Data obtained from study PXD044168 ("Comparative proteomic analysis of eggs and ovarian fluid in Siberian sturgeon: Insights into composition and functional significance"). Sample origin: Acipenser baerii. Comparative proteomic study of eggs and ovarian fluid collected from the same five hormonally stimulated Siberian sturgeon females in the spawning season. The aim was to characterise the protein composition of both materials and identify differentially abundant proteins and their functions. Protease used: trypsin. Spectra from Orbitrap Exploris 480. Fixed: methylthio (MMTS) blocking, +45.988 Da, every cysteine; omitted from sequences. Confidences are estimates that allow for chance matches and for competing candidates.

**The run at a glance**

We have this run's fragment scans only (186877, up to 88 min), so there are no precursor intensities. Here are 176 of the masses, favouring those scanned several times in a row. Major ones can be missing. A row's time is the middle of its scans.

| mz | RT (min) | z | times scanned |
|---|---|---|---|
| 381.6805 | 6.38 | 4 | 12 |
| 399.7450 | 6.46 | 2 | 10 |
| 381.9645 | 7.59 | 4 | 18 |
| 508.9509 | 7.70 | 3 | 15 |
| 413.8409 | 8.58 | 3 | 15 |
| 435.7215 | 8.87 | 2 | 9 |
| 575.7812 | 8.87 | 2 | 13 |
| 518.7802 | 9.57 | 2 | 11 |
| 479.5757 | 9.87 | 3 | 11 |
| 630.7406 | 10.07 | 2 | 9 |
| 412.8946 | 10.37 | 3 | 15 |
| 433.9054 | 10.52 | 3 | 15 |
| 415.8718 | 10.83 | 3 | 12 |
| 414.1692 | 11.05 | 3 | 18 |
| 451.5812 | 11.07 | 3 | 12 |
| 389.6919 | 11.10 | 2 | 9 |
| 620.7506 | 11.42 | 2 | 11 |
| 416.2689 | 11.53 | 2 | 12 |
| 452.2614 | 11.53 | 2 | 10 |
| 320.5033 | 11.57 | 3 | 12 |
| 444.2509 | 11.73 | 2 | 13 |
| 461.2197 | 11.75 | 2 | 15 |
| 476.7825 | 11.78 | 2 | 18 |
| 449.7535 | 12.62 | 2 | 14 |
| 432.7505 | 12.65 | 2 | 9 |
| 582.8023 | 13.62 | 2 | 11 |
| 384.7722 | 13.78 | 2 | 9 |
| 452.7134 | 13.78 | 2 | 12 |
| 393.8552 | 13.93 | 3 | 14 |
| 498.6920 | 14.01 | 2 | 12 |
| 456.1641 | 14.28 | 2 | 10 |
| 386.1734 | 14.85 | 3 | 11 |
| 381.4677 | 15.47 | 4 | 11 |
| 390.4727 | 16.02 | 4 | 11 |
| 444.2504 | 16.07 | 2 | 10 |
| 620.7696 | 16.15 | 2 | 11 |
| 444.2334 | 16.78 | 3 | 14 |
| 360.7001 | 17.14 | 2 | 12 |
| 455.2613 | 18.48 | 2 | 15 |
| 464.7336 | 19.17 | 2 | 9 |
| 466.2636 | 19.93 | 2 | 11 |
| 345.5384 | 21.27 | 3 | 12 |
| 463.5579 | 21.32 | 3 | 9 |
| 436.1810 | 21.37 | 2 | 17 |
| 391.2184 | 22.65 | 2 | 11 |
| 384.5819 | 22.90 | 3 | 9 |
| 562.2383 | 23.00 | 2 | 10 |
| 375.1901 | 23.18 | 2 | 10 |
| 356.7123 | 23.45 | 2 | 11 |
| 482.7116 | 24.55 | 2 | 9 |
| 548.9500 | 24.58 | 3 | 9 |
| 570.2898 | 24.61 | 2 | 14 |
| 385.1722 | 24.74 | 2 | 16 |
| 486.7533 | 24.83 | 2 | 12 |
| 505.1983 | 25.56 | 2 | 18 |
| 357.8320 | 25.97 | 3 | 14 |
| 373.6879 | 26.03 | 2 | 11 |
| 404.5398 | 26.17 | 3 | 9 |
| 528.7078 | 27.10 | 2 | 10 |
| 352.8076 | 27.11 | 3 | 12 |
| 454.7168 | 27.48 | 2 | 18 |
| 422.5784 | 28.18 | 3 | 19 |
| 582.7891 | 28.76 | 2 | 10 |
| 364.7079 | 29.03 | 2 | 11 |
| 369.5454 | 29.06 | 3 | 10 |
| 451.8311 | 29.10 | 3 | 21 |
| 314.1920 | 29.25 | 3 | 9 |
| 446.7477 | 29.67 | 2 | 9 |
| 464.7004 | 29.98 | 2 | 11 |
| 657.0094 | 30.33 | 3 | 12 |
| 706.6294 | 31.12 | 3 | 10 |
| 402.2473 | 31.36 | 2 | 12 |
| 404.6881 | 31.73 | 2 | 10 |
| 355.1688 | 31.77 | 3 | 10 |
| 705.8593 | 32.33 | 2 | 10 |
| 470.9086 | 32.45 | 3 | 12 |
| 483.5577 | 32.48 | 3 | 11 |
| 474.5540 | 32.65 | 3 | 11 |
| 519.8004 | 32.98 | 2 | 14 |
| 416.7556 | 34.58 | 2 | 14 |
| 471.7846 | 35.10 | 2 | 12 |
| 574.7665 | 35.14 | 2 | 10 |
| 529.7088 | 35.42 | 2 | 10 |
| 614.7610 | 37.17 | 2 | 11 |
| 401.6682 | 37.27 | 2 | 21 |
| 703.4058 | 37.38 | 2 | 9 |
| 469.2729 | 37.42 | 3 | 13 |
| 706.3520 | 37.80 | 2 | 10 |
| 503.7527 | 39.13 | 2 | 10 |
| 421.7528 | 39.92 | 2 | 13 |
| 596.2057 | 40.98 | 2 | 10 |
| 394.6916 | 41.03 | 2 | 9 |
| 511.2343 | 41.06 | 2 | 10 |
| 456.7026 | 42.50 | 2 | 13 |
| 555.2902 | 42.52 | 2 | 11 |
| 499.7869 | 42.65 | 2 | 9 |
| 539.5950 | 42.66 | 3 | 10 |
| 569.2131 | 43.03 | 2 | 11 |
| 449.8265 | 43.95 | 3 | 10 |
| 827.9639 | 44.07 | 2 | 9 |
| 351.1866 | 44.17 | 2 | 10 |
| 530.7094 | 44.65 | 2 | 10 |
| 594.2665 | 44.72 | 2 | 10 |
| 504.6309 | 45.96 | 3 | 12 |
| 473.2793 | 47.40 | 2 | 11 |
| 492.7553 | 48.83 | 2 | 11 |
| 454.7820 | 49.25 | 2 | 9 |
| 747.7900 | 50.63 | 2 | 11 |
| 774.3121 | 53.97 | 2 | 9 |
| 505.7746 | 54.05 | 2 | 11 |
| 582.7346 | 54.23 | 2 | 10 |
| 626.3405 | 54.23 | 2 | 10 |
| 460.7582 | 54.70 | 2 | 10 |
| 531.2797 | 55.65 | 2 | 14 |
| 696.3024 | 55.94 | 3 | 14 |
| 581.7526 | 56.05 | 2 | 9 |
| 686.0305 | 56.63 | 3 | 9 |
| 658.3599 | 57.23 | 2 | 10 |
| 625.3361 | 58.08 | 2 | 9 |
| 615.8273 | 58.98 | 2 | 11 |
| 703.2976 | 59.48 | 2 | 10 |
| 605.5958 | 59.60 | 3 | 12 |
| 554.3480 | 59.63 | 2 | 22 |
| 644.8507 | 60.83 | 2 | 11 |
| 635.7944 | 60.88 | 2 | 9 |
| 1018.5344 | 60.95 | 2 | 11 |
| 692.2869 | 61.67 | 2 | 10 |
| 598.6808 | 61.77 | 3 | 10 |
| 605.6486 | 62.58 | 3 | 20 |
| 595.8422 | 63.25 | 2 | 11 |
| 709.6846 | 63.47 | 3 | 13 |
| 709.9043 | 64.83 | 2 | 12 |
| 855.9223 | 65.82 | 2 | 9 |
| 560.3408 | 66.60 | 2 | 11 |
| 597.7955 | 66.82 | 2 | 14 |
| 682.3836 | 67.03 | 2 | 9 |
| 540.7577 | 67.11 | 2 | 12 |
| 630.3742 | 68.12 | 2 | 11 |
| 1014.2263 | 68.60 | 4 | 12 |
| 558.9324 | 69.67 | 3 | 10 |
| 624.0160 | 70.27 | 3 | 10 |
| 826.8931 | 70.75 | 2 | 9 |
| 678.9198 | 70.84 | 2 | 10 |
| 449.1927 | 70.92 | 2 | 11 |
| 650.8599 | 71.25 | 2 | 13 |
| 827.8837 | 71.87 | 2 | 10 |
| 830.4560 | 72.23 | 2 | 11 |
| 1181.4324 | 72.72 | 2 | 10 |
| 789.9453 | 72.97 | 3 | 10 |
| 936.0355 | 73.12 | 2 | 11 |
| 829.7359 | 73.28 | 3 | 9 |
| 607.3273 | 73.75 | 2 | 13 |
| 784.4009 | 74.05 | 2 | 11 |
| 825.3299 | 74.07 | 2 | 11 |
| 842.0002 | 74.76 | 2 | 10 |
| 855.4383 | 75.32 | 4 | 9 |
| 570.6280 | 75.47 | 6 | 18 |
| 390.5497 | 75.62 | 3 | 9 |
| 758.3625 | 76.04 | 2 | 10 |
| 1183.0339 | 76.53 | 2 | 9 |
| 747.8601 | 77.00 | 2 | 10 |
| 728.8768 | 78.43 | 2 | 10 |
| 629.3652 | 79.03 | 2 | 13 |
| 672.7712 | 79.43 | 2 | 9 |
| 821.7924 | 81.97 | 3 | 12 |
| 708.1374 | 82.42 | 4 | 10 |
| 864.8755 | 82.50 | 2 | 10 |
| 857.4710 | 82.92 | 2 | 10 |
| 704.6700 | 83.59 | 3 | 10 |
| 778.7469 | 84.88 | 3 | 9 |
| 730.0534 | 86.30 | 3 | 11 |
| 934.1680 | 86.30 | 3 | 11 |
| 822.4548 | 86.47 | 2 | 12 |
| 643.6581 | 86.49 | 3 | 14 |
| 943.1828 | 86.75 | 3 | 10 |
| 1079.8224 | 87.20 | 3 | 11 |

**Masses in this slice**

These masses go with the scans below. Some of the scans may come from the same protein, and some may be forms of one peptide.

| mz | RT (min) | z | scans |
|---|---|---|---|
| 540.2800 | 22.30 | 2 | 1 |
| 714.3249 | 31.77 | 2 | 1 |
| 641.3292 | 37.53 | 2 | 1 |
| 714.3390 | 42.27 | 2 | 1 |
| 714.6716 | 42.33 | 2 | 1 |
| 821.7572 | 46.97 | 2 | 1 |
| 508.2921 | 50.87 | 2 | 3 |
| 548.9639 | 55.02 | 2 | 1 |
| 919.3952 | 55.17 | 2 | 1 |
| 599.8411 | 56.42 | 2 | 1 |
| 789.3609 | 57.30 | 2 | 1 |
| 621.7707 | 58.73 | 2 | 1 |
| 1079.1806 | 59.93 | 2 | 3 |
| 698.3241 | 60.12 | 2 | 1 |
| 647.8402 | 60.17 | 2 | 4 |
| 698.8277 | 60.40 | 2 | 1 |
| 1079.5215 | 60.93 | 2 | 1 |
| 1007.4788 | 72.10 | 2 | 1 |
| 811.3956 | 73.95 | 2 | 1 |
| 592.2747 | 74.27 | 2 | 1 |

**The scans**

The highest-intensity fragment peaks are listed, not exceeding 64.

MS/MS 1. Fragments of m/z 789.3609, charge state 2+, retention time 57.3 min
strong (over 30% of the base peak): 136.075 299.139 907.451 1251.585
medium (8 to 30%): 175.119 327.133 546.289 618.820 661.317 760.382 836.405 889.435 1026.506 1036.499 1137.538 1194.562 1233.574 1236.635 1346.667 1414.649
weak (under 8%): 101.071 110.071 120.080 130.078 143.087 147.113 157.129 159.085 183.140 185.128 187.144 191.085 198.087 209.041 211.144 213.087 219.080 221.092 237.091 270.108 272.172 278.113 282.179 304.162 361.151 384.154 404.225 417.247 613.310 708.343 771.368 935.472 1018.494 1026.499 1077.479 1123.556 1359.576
Top hit: YYGGTEFVDELER (0.99)
Protein: Serine hydroxymethyltransferase (EOD39_2793, A0A444TYR8, Acipenser ruthenus)
Fragment matches: imm(F) at 120.080, imm(Y) at 136.075, y1 at 175.119, int(YG) at 221.092, int(YGG) at 278.113, a2 at 299.139, y2 at 304.162, b2 at 327.133, b3 at 384.154, y3 at 417.247, y4 at 546.289, y5 at 661.317, y6 at 760.382, y7-H2O at 889.435, y7 at 907.451, y8-H2O at 1018.494, y8 at 1036.499, y9 at 1137.538, y10 at 1194.562, y11-H2O at 1233.574, y11 at 1251.585, y12 at 1414.649

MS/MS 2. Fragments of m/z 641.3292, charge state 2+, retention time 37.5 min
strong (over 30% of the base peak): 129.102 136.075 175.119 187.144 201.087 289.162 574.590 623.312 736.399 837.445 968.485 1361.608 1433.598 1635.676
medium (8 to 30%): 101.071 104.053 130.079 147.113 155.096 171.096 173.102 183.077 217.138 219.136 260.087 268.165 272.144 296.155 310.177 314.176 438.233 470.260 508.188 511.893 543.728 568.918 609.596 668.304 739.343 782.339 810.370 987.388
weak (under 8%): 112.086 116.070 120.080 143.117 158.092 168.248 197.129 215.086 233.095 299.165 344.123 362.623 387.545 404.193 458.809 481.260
Top hit: EAIMTIGQQYK (0.99)
Protein: Eukaryotic translation initiation factor 4E (EOD39_11650, A0A444UN53, Acipenser ruthenus)
Fragment matches: imm(Q) at 101.071, imm(M) at 104.053, y1-H2O at 129.102, imm(Y) at 136.075, y1 at 147.113, b2-H2O at 183.077, b2 at 201.087, y2 at 310.177, y3 at 438.233, y5 at 623.312, y6 at 736.399, y7 at 837.445, y8 at 968.485

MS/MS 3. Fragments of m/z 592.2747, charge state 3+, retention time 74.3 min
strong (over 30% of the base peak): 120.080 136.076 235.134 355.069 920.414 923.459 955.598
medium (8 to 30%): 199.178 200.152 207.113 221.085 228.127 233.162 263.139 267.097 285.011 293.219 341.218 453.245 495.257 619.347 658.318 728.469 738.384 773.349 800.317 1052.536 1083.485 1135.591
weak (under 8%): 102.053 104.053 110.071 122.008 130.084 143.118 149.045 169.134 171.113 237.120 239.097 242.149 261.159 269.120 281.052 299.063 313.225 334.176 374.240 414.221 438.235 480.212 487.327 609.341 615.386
Top hit: none found
Seems to contain ions of: VYFDYGQYK/2 at m/z 591.78, with b2 at 263.139, y3 at 438.235, y4 at 495.257, y5 at 658.318, y6 at 773.349, y7 at 920.414, y8 at 1083.485

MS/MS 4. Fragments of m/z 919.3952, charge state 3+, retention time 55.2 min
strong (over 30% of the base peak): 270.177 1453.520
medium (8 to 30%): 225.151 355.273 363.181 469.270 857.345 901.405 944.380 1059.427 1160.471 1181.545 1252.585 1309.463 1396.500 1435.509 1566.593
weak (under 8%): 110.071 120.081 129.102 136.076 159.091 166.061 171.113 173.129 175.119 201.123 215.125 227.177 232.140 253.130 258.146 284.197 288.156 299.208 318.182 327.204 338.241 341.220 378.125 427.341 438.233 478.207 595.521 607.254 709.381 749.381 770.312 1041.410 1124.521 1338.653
Top hit: LLGGGGQDEDSDEELDKDDPAYFDR (0.50)
Protein: Ankyrin repeat domain-containing protein 42-like (Ankrd42, A0AAD8DGD5, Acipenser oxyrinchus), if the peptide is right
Fragment matches: imm(F) at 120.081, imm(Y) at 136.076, y1 at 175.119, b2 at 227.177, b3 at 284.197, b4 at 341.220, b22++ at 1160.471
Probable second peptide in the scan: VGLIGSCTNSSYEDMGR/2 at m/z 917.89, with y2 at 232.140, y3 at 363.181, y4 at 478.207, y5 at 607.254, y6 at 770.312, y7 at 857.345, y8 at 944.380

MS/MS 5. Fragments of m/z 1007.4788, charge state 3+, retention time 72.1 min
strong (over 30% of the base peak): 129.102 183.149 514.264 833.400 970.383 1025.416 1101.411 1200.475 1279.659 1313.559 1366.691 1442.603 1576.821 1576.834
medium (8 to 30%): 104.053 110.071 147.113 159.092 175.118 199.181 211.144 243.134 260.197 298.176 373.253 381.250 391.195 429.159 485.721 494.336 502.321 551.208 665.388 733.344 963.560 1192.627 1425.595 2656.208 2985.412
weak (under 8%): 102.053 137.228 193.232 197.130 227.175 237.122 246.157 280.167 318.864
Top hit: DSWESHNNMVLEPLSSNDAQVYEIIK at M+2 (0.99)
Protein: Serine hydroxymethyltransferase (EOD39_2793, A0A444TYR8, Acipenser ruthenus)
Fragment matches: imm(M) at 104.053, imm(H) at 110.071, y1-H2O at 129.102, y1 at 147.113, imm(W) at 159.092, int(PL-CO) at 183.149, int(II-CO) at 199.181, int(PL) at 211.144, int(II) at 227.175, int(LE) at 243.134, y2 at 260.197, int(PLS-H2O) at 280.167, int(PLS) at 298.176, int(QVY) at 391.195, y4 at 502.321, b9++ at 551.208, y5 at 665.388, y8 at 963.560, b9 at 1101.411, y10 at 1192.627, b10 at 1200.475, y11 at 1279.659, b11 at 1313.559, y12 at 1366.691, b12-NH3 at 1425.595, b12 at 1442.603, y14 at 1576.821

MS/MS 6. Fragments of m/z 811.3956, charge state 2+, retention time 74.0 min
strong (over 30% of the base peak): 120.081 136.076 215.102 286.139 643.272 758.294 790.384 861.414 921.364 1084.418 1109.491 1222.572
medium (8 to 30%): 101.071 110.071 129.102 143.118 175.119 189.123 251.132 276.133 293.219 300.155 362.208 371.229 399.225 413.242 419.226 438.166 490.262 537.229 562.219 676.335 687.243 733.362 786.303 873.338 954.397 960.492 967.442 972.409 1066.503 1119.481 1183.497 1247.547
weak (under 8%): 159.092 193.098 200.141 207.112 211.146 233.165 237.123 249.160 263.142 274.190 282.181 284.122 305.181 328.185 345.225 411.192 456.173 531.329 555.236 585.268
Top hit: VDAILCVAGGWAGGSAK at M+1 (0.99)
Protein: Dihydropteridine reductase (EOD39_10896, A0A444TWP4, Acipenser ruthenus)
Fragment matches: y1-H2O at 129.102, imm(W) at 159.092, y2-H2O at 200.141, b2 at 215.102, b3 at 286.139, int(DAI) at 300.155, y3 at 305.181, y4 at 362.208, a4 at 371.229, b4 at 399.225, int(DAIL) at 413.242, y5 at 419.226, y6 at 490.262, y7 at 676.335, y8 at 733.362, y9 at 790.384, y10 at 861.414, y11 at 960.492, y12 at 1109.491, y13 at 1222.572

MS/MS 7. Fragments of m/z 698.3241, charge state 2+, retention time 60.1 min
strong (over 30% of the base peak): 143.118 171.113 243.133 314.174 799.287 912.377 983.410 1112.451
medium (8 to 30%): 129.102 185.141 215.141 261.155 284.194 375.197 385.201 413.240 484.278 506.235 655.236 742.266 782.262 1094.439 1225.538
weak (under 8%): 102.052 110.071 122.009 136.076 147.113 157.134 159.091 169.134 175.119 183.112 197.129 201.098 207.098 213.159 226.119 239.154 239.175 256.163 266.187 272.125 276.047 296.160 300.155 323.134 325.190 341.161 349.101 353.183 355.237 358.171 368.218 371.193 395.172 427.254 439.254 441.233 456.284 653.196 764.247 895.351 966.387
Top hit: AVLEALGSCMNNK (0.99)
Protein: Serine hydroxymethyltransferase (EOD39_2793, A0A444TYR8, Acipenser ruthenus)
Fragment matches: y1-H2O at 129.102, a2 at 143.118, y1 at 147.113, b2 at 171.113, int(VL) at 213.159, int(LE-CO) at 215.141, int(LE) at 243.133, y2 at 261.155, b3-H2O at 266.187, b3 at 284.194, y3-NH3 at 358.171, int(EALG) at 371.193, y3 at 375.197, b4 at 413.240, int(LEAL) at 427.254, a5 at 456.284, b5 at 484.278, y4 at 506.235, y5 at 655.236, y6 at 742.266, y7-NH3 at 782.262, y7 at 799.287, y8-NH3 at 895.351, y8 at 912.377, y9-NH3 at 966.387, y9 at 983.410, y10-H2O at 1094.439, y10 at 1112.451, y11 at 1225.538

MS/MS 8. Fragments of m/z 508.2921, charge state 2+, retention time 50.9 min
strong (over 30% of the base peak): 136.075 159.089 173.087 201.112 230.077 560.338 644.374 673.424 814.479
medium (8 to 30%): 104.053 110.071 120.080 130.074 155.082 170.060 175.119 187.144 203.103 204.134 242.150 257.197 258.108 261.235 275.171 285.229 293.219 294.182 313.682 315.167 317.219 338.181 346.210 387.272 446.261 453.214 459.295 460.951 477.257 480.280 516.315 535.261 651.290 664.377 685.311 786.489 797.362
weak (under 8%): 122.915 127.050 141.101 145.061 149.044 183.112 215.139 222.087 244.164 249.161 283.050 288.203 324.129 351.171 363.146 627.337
Top hit: DGGLLTLAGAK (0.99)
Protein: Dihydropteridine reductase (EOD39_10896, A0A444TWP4, Acipenser ruthenus)
Fragment matches: a2 at 145.061, b3 at 230.077, y3 at 275.171, y4 at 346.210, y5 at 459.295, y6 at 560.338, y7 at 673.424

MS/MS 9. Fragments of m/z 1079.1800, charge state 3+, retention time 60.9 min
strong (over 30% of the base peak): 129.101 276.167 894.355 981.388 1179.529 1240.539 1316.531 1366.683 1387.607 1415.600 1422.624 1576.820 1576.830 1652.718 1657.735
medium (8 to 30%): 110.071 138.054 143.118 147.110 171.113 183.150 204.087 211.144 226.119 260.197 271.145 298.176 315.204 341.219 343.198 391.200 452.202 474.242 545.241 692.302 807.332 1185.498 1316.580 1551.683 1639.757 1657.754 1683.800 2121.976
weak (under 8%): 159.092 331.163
Top hit: SKDSWESHNNMVLEPLSSNDAQVYEIIK at M+2 (0.90)
Protein: Serine hydroxymethyltransferase (EOD39_2793, A0A444TYR8, Acipenser ruthenus)
Fragment matches: imm(H) at 110.071, y1-H2O at 129.101, y1 at 147.110, imm(W) at 159.092, y2 at 260.197, int(PLS) at 298.176, b3 at 331.163, int(QVY) at 391.200, b10 at 1185.498, b11 at 1316.531, y12 at 1366.683, a12 at 1387.607, b12 at 1415.600, b25-NH3++ at 1422.624, y14 at 1576.820, b14 at 1657.735

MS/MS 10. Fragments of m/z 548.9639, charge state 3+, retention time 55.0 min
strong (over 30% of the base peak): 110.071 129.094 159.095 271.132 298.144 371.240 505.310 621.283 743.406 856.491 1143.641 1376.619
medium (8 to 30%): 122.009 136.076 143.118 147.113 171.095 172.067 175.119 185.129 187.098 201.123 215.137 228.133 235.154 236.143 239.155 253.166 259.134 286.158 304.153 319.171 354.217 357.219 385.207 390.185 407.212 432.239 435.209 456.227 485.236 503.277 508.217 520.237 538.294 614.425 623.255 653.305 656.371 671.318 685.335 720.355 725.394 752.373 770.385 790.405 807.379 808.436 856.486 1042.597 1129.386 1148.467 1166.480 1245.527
Top hit: QSVWTSVISSHLATK at M+1 (0.90)
Protein: Dihydropteridine reductase (EOD39_10896, A0A444TWP4, Acipenser ruthenus)
Fragment matches: imm(H) at 110.071, y1 at 147.113, imm(W) at 159.095, b3-NH3 at 298.144, y6 at 656.371, b6-H2O at 671.318, y7-H2O at 725.394, y7 at 743.406, b7-H2O at 770.385, y8 at 856.491, y10 at 1042.597, y11 at 1143.641

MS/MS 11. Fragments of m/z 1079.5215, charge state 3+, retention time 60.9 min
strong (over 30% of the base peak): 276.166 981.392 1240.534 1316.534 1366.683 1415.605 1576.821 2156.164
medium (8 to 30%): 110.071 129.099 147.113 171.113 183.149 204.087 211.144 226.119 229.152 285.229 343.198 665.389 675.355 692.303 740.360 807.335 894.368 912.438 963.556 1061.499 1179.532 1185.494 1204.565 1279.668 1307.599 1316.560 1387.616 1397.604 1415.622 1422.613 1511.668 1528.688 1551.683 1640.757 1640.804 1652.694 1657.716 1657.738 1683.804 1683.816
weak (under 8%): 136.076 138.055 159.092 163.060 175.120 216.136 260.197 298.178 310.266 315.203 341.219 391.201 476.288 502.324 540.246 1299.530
Top hit: SKDSWESHNNMVLEPLSSNDAQVYEIIK at M+3 (0.90)
Protein: Serine hydroxymethyltransferase (EOD39_2793, A0A444TYR8, Acipenser ruthenus)
Fragment matches: imm(H) at 110.071, imm(Y) at 136.076, y1 at 147.113, imm(W) at 159.092, b2 at 216.136, y2 at 260.197, int(PLS) at 298.178, int(QVY) at 391.201, y4 at 502.324, y5 at 665.389, y8 at 963.556, b10 at 1185.494, y11 at 1279.668, b11 at 1316.534, y12 at 1366.683, a12 at 1387.616, b12-H2O at 1397.604, b12 at 1415.605, b25-NH3++ at 1422.613, b13-NH3 at 1511.668, b13 at 1528.688, y14 at 1576.821, b14 at 1657.738

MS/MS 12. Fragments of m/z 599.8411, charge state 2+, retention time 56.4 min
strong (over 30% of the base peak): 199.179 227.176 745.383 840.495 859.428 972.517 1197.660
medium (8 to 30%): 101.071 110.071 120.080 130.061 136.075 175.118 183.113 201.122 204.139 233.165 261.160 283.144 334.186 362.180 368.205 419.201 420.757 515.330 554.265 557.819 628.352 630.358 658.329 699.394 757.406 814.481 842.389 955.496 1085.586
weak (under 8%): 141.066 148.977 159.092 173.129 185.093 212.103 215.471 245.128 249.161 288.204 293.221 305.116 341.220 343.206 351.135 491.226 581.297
Top hit: LLLNDDNLLR (0.99)
Protein: F-actin-capping protein subunit alpha (EOD39_12690, A0A444UKI8, Acipenser ruthenus)
Fragment matches: y1 at 175.118, a2 at 199.179, b2 at 227.176, y2 at 288.204, int(LLN) at 341.220, y4 at 515.330, y5 at 630.358, y6 at 745.383, y7 at 859.428, y8 at 972.517

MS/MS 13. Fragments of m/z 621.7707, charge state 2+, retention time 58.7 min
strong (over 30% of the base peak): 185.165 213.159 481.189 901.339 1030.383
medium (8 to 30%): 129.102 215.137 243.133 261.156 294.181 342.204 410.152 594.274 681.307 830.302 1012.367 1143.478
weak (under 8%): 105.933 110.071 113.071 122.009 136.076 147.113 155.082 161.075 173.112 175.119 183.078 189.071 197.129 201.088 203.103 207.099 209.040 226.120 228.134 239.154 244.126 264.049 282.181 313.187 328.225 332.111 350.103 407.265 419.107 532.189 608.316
Top hit: VLEACSIACNK (0.99)
Protein: Serine hydroxymethyltransferase (EOD39_2793, A0A444TYR8, Acipenser ruthenus)
Fragment matches: y1-H2O at 129.102, y1 at 147.113, int(EA-H2O) at 183.078, a2 at 185.165, int(EA) at 201.088, b2 at 213.159, int(LE-CO) at 215.137, int(LE) at 243.133, y2-NH3 at 244.126, y2 at 261.156, int(CN) at 264.049, b3 at 342.204, y3 at 410.152, y4 at 481.189, y5 at 594.274, y6 at 681.307, y7 at 830.302, y8 at 901.339, y9-H2O at 1012.367, y9 at 1030.383

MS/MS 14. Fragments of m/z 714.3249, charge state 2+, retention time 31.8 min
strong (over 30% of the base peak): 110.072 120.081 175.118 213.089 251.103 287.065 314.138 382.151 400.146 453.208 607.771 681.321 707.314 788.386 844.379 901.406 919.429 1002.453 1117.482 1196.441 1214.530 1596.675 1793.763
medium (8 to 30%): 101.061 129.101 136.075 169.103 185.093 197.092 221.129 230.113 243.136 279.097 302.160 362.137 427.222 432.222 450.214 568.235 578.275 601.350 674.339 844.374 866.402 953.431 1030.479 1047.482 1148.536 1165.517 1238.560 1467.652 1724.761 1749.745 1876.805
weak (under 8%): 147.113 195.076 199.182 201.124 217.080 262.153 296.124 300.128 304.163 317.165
Top hit: VNPDTGYIDYDR (0.99)
Protein: Serine hydroxymethyltransferase (EOD39_2793, A0A444TYR8, Acipenser ruthenus)
Fragment matches: imm(Y) at 136.075, y1 at 175.118, b2-NH3 at 197.092, y3 at 453.208, y4 at 568.235, y10++ at 607.771, y5 at 681.321, y6 at 844.379, y7 at 901.406, y8 at 1002.453, y9 at 1117.482, y10 at 1214.530

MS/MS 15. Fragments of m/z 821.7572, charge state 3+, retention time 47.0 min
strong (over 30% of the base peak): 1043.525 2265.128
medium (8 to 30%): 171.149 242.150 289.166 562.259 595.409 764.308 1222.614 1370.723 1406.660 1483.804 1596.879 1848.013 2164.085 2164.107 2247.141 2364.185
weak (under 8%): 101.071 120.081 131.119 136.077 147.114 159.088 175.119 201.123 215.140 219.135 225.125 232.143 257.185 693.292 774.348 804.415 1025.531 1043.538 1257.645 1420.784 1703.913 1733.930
Top hit: VVTGGSDNHLILVDLRPN[+0.9840]GTDGGR (0.98)
Protein: Serine hydroxymethyltransferase (EOD39_2793, A0A444TYR8, Acipenser ruthenus)
Fragment matches: a2 at 171.149, y1 at 175.119, int(VT) at 201.123, y2 at 232.143, y3 at 289.166, y6 at 562.259, y8 at 774.348, y19++ at 1025.531, y10 at 1043.525, y12 at 1257.645, y13 at 1370.723, y14 at 1483.804, y15 at 1596.879, y16 at 1733.930, y17 at 1848.013, y21 at 2164.085, y22-H2O at 2247.141, y22 at 2265.128, y23 at 2364.185

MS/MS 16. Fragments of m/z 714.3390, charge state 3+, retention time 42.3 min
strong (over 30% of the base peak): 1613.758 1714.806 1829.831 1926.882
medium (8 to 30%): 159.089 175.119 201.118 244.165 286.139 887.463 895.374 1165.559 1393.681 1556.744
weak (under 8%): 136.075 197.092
Top hit: VNPDTGYIDYDRLEENAR at M+1 (0.99)
Protein: Serine hydroxymethyltransferase (EOD39_2793, A0A444TYR8, Acipenser ruthenus)
Fragment matches: imm(Y) at 136.075, y1 at 175.119, b2-NH3 at 197.092, y7 at 887.463, y9 at 1165.559, y11 at 1393.681, y12 at 1556.744, y13 at 1613.758, y14 at 1714.806, y15 at 1829.831, y16 at 1926.882

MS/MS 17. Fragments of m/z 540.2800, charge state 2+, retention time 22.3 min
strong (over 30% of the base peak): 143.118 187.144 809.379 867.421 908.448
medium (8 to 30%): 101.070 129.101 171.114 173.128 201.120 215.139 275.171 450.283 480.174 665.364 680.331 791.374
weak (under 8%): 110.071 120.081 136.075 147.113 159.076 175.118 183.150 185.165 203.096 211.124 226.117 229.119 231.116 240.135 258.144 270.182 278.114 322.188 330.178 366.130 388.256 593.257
Top hit: GLVEDDFRK at M+1 (0.99)
Protein: Serine hydroxymethyltransferase (EOD39_2793, A0A444TYR8, Acipenser ruthenus)
Fragment matches: imm(F) at 120.081, y1-H2O at 129.101, a2 at 143.118, y1 at 147.113, b2 at 171.114, b3 at 270.182, y3 at 450.283, y5 at 680.331, y6-H2O at 791.374, y6 at 809.379, y7 at 908.448

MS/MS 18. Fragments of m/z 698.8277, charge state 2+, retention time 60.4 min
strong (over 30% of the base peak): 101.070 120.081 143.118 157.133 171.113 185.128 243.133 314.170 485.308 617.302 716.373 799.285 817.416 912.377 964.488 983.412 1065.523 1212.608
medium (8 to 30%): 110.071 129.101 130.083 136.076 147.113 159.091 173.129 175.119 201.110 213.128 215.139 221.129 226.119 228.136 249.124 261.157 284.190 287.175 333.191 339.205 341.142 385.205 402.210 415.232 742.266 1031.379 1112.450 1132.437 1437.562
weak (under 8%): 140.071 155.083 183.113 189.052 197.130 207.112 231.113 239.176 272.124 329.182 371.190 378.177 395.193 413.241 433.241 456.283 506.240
Top hit: AVLEALGSCMNNK at M+1 (0.99)
Protein: Serine hydroxymethyltransferase (EOD39_2793, A0A444TYR8, Acipenser ruthenus)
Fragment matches: y1-H2O at 129.101, a2 at 143.118, y1 at 147.113, b2 at 171.113, y2 at 261.157, int(LEA) at 314.170, int(ALGS) at 329.182, int(EALG) at 371.190, b4 at 413.241, y4 at 506.240, y6 at 742.266, y7 at 799.285, y8 at 912.377, y9 at 983.412, y10 at 1112.450

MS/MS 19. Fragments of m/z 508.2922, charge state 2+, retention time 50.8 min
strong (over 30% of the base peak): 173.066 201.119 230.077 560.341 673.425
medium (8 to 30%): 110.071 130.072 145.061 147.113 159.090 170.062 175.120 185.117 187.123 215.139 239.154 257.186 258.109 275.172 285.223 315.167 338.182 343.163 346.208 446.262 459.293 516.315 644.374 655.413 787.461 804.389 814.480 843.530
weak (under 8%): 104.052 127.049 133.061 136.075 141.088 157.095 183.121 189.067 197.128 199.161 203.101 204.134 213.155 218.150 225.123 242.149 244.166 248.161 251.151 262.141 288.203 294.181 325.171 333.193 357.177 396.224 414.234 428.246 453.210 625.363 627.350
The same precursor as scan 8 and at about the same time. Recurring here: that scan's b3, y3, y4, y5, y6 and y7.
Top hit: DGGLLTLAGAK (0.99)
Protein: Dihydropteridine reductase (EOD39_10896, A0A444TWP4, Acipenser ruthenus)
Fragment matches: a2 at 145.061, y1 at 147.113, int(LT-H2O) at 197.128, int(LT) at 215.139, y2 at 218.150, b3 at 230.077, int(LAG) at 242.149, y3 at 275.172, a4 at 315.167, b4 at 343.163, y4 at 346.208, y5 at 459.293, y6 at 560.341, y7-H2O at 655.413, y7 at 673.425, y9 at 843.530

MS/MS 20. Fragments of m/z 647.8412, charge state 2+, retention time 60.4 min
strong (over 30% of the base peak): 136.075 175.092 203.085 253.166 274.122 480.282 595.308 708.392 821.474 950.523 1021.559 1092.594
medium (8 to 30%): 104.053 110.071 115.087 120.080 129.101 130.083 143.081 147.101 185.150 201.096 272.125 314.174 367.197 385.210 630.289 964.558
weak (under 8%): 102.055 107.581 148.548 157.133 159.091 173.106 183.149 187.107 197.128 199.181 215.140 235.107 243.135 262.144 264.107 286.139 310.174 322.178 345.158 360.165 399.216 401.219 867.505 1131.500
Top hit: AMAAELIDLGYK (0.99)
Protein: Serine hydroxymethyltransferase (EOD39_2793, A0A444TYR8, Acipenser ruthenus)
Fragment matches: imm(E) at 102.055, imm(M) at 104.053, int(AA-CO) at 115.087, y1-H2O at 129.101, imm(Y) at 136.075, int(AA) at 143.081, a2 at 175.092, b2 at 203.085, int(EL-CO) at 215.140, int(EL) at 243.135, int(AAE) at 272.125, b3 at 274.122, int(DLG) at 286.139, y2 at 310.174, b4 at 345.158, y3 at 367.197, int(AAEL) at 385.210, y4 at 480.282, y5 at 595.308, y6 at 708.392, y7 at 821.474, y8 at 950.523, y9 at 1021.559, y10 at 1092.594

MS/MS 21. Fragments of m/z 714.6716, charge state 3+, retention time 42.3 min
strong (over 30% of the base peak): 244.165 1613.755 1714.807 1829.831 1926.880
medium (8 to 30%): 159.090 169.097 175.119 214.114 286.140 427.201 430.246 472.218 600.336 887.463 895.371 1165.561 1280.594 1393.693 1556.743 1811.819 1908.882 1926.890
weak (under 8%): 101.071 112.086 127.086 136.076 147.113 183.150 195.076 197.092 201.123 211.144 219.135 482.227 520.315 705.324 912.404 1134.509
Top hit: VNPDTGYIDYDRLEENAR at M+2 (0.99)
Protein: Serine hydroxymethyltransferase (EOD39_2793, A0A444TYR8, Acipenser ruthenus)
Fragment matches: imm(R-NH3) at 112.086, imm(Y) at 136.076, y1 at 175.119, b2-NH3 at 197.092, y4-NH3 at 472.218, b12++ at 705.324, y7 at 887.463, y9 at 1165.561, y10 at 1280.594, y11 at 1393.693, y12 at 1556.743, y13 at 1613.755, y14 at 1714.807, y15-H2O at 1811.819, y15 at 1829.831, y16-H2O at 1908.882, y16 at 1926.880

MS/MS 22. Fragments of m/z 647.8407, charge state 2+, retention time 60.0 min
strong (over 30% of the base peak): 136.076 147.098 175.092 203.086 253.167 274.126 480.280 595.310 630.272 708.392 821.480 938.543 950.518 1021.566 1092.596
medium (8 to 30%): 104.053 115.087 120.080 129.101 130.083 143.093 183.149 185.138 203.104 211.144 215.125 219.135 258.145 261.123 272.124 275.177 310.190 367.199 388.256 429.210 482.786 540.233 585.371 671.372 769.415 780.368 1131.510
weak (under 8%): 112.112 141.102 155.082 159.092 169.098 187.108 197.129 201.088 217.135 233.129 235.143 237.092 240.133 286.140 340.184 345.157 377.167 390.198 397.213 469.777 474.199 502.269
Same precursor as scan 20 and at about the same time. The peaks in common include that scan's y3, y4, y5, y6, y7, y8, y9 and y10.
Top hit: AMAAELIDLGYK (0.99)
Protein: Serine hydroxymethyltransferase (EOD39_2793, A0A444TYR8, Acipenser ruthenus)
Fragment matches: imm(M) at 104.053, y1-H2O at 129.101, imm(Y) at 136.076, a2 at 175.092, int(AE) at 201.088, b2 at 203.086, int(AAE) at 272.124, b3 at 274.126, int(DLG) at 286.140, b4 at 345.157, y3 at 367.199, b5 at 474.199, y4 at 480.280, y9-H2O++ at 502.269, y5 at 595.310, y6 at 708.392, y7 at 821.480, y8 at 950.518, y9 at 1021.566, y10 at 1092.596

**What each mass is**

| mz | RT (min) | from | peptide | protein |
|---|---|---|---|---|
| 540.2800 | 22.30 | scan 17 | GLVEDDFRK at M+1 | Serine hydroxymethyltransferase (A0A444TYR8) |
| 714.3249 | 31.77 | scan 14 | VNPDTGYIDYDR | Serine hydroxymethyltransferase (A0A444TYR8) |
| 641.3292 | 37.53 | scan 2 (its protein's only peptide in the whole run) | EAIMTIGQQYK | Eukaryotic translation initiation factor 4E (A0A444UN53) (rests on one peptide) |
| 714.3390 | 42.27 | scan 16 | VNPDTGYIDYDRLEENAR at M+1 | Serine hydroxymethyltransferase (A0A444TYR8) |
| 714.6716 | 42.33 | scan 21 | VNPDTGYIDYDRLEENAR at M+2 | Serine hydroxymethyltransferase (A0A444TYR8) |
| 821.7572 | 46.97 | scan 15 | VVTGGSDNHLILVDLRPN[+0.9840]GTDGGR | Serine hydroxymethyltransferase (A0A444TYR8) |
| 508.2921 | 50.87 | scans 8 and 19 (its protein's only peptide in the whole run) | DGGLLTLAGAK | Dihydropteridine reductase (A0A444TWP4) (rests on one peptide) |
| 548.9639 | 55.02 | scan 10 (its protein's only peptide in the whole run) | QSVWTSVISSHLATK at M+1 | Dihydropteridine reductase (A0A444TWP4) (rests on one peptide) |
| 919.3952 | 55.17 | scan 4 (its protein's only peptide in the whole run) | LLGGGGQDEDSDEELDKDDPAYFDR (only a guess) | Ankrd42, if the peptide is right (rests on one peptide) |
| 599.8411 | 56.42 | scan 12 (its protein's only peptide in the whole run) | LLLNDDNLLR | F-actin-capping protein subunit alpha (A0A444UKI8) (rests on one peptide) |
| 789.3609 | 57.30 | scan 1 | YYGGTEFVDELER | Serine hydroxymethyltransferase (A0A444TYR8) |
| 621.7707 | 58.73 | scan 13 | VLEACSIACNK | Serine hydroxymethyltransferase (A0A444TYR8) |
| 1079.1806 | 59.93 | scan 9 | SKDSWESHNNMVLEPLSSNDAQVYEIIK at M+2 | Serine hydroxymethyltransferase (A0A444TYR8) |
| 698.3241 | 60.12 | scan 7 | AVLEALGSCMNNK | Serine hydroxymethyltransferase (A0A444TYR8) |
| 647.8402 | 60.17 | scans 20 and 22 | AMAAELIDLGYK | Serine hydroxymethyltransferase (A0A444TYR8) |
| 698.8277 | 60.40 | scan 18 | AVLEALGSCMNNK at M+1 | Serine hydroxymethyltransferase (A0A444TYR8) |
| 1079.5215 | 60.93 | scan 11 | SKDSWESHNNMVLEPLSSNDAQVYEIIK at M+3 | Serine hydroxymethyltransferase (A0A444TYR8) |
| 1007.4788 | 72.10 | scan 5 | DSWESHNNMVLEPLSSNDAQVYEIIK at M+2 | Serine hydroxymethyltransferase (A0A444TYR8) |
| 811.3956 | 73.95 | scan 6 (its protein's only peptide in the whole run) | VDAILCVAGGWAGGSAK at M+1 | Dihydropteridine reductase (A0A444TWP4) (rests on one peptide) |
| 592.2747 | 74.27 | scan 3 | not assigned | - |

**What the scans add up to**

- Scans 1, 5, 7, 9, 11, 13, 14, 15, 16, 17, 18, 20, 21 and 22: 10 peptides of Serine hydroxymethyltransferase (EOD39_2793, A0A444TYR8, Acipenser ruthenus). These scans cover residues 13-40, 62-74, 84-96, 176-193, 343-378, 382-392 and 418-426 of its 490 residues.
- Scans 6, 8, 10 and 19: 3 peptides of Dihydropteridine reductase (EOD39_10896, A0A444TWP4, Acipenser ruthenus). These scans cover residues 76-92, 106-120 and 124-134 of its 244 residues.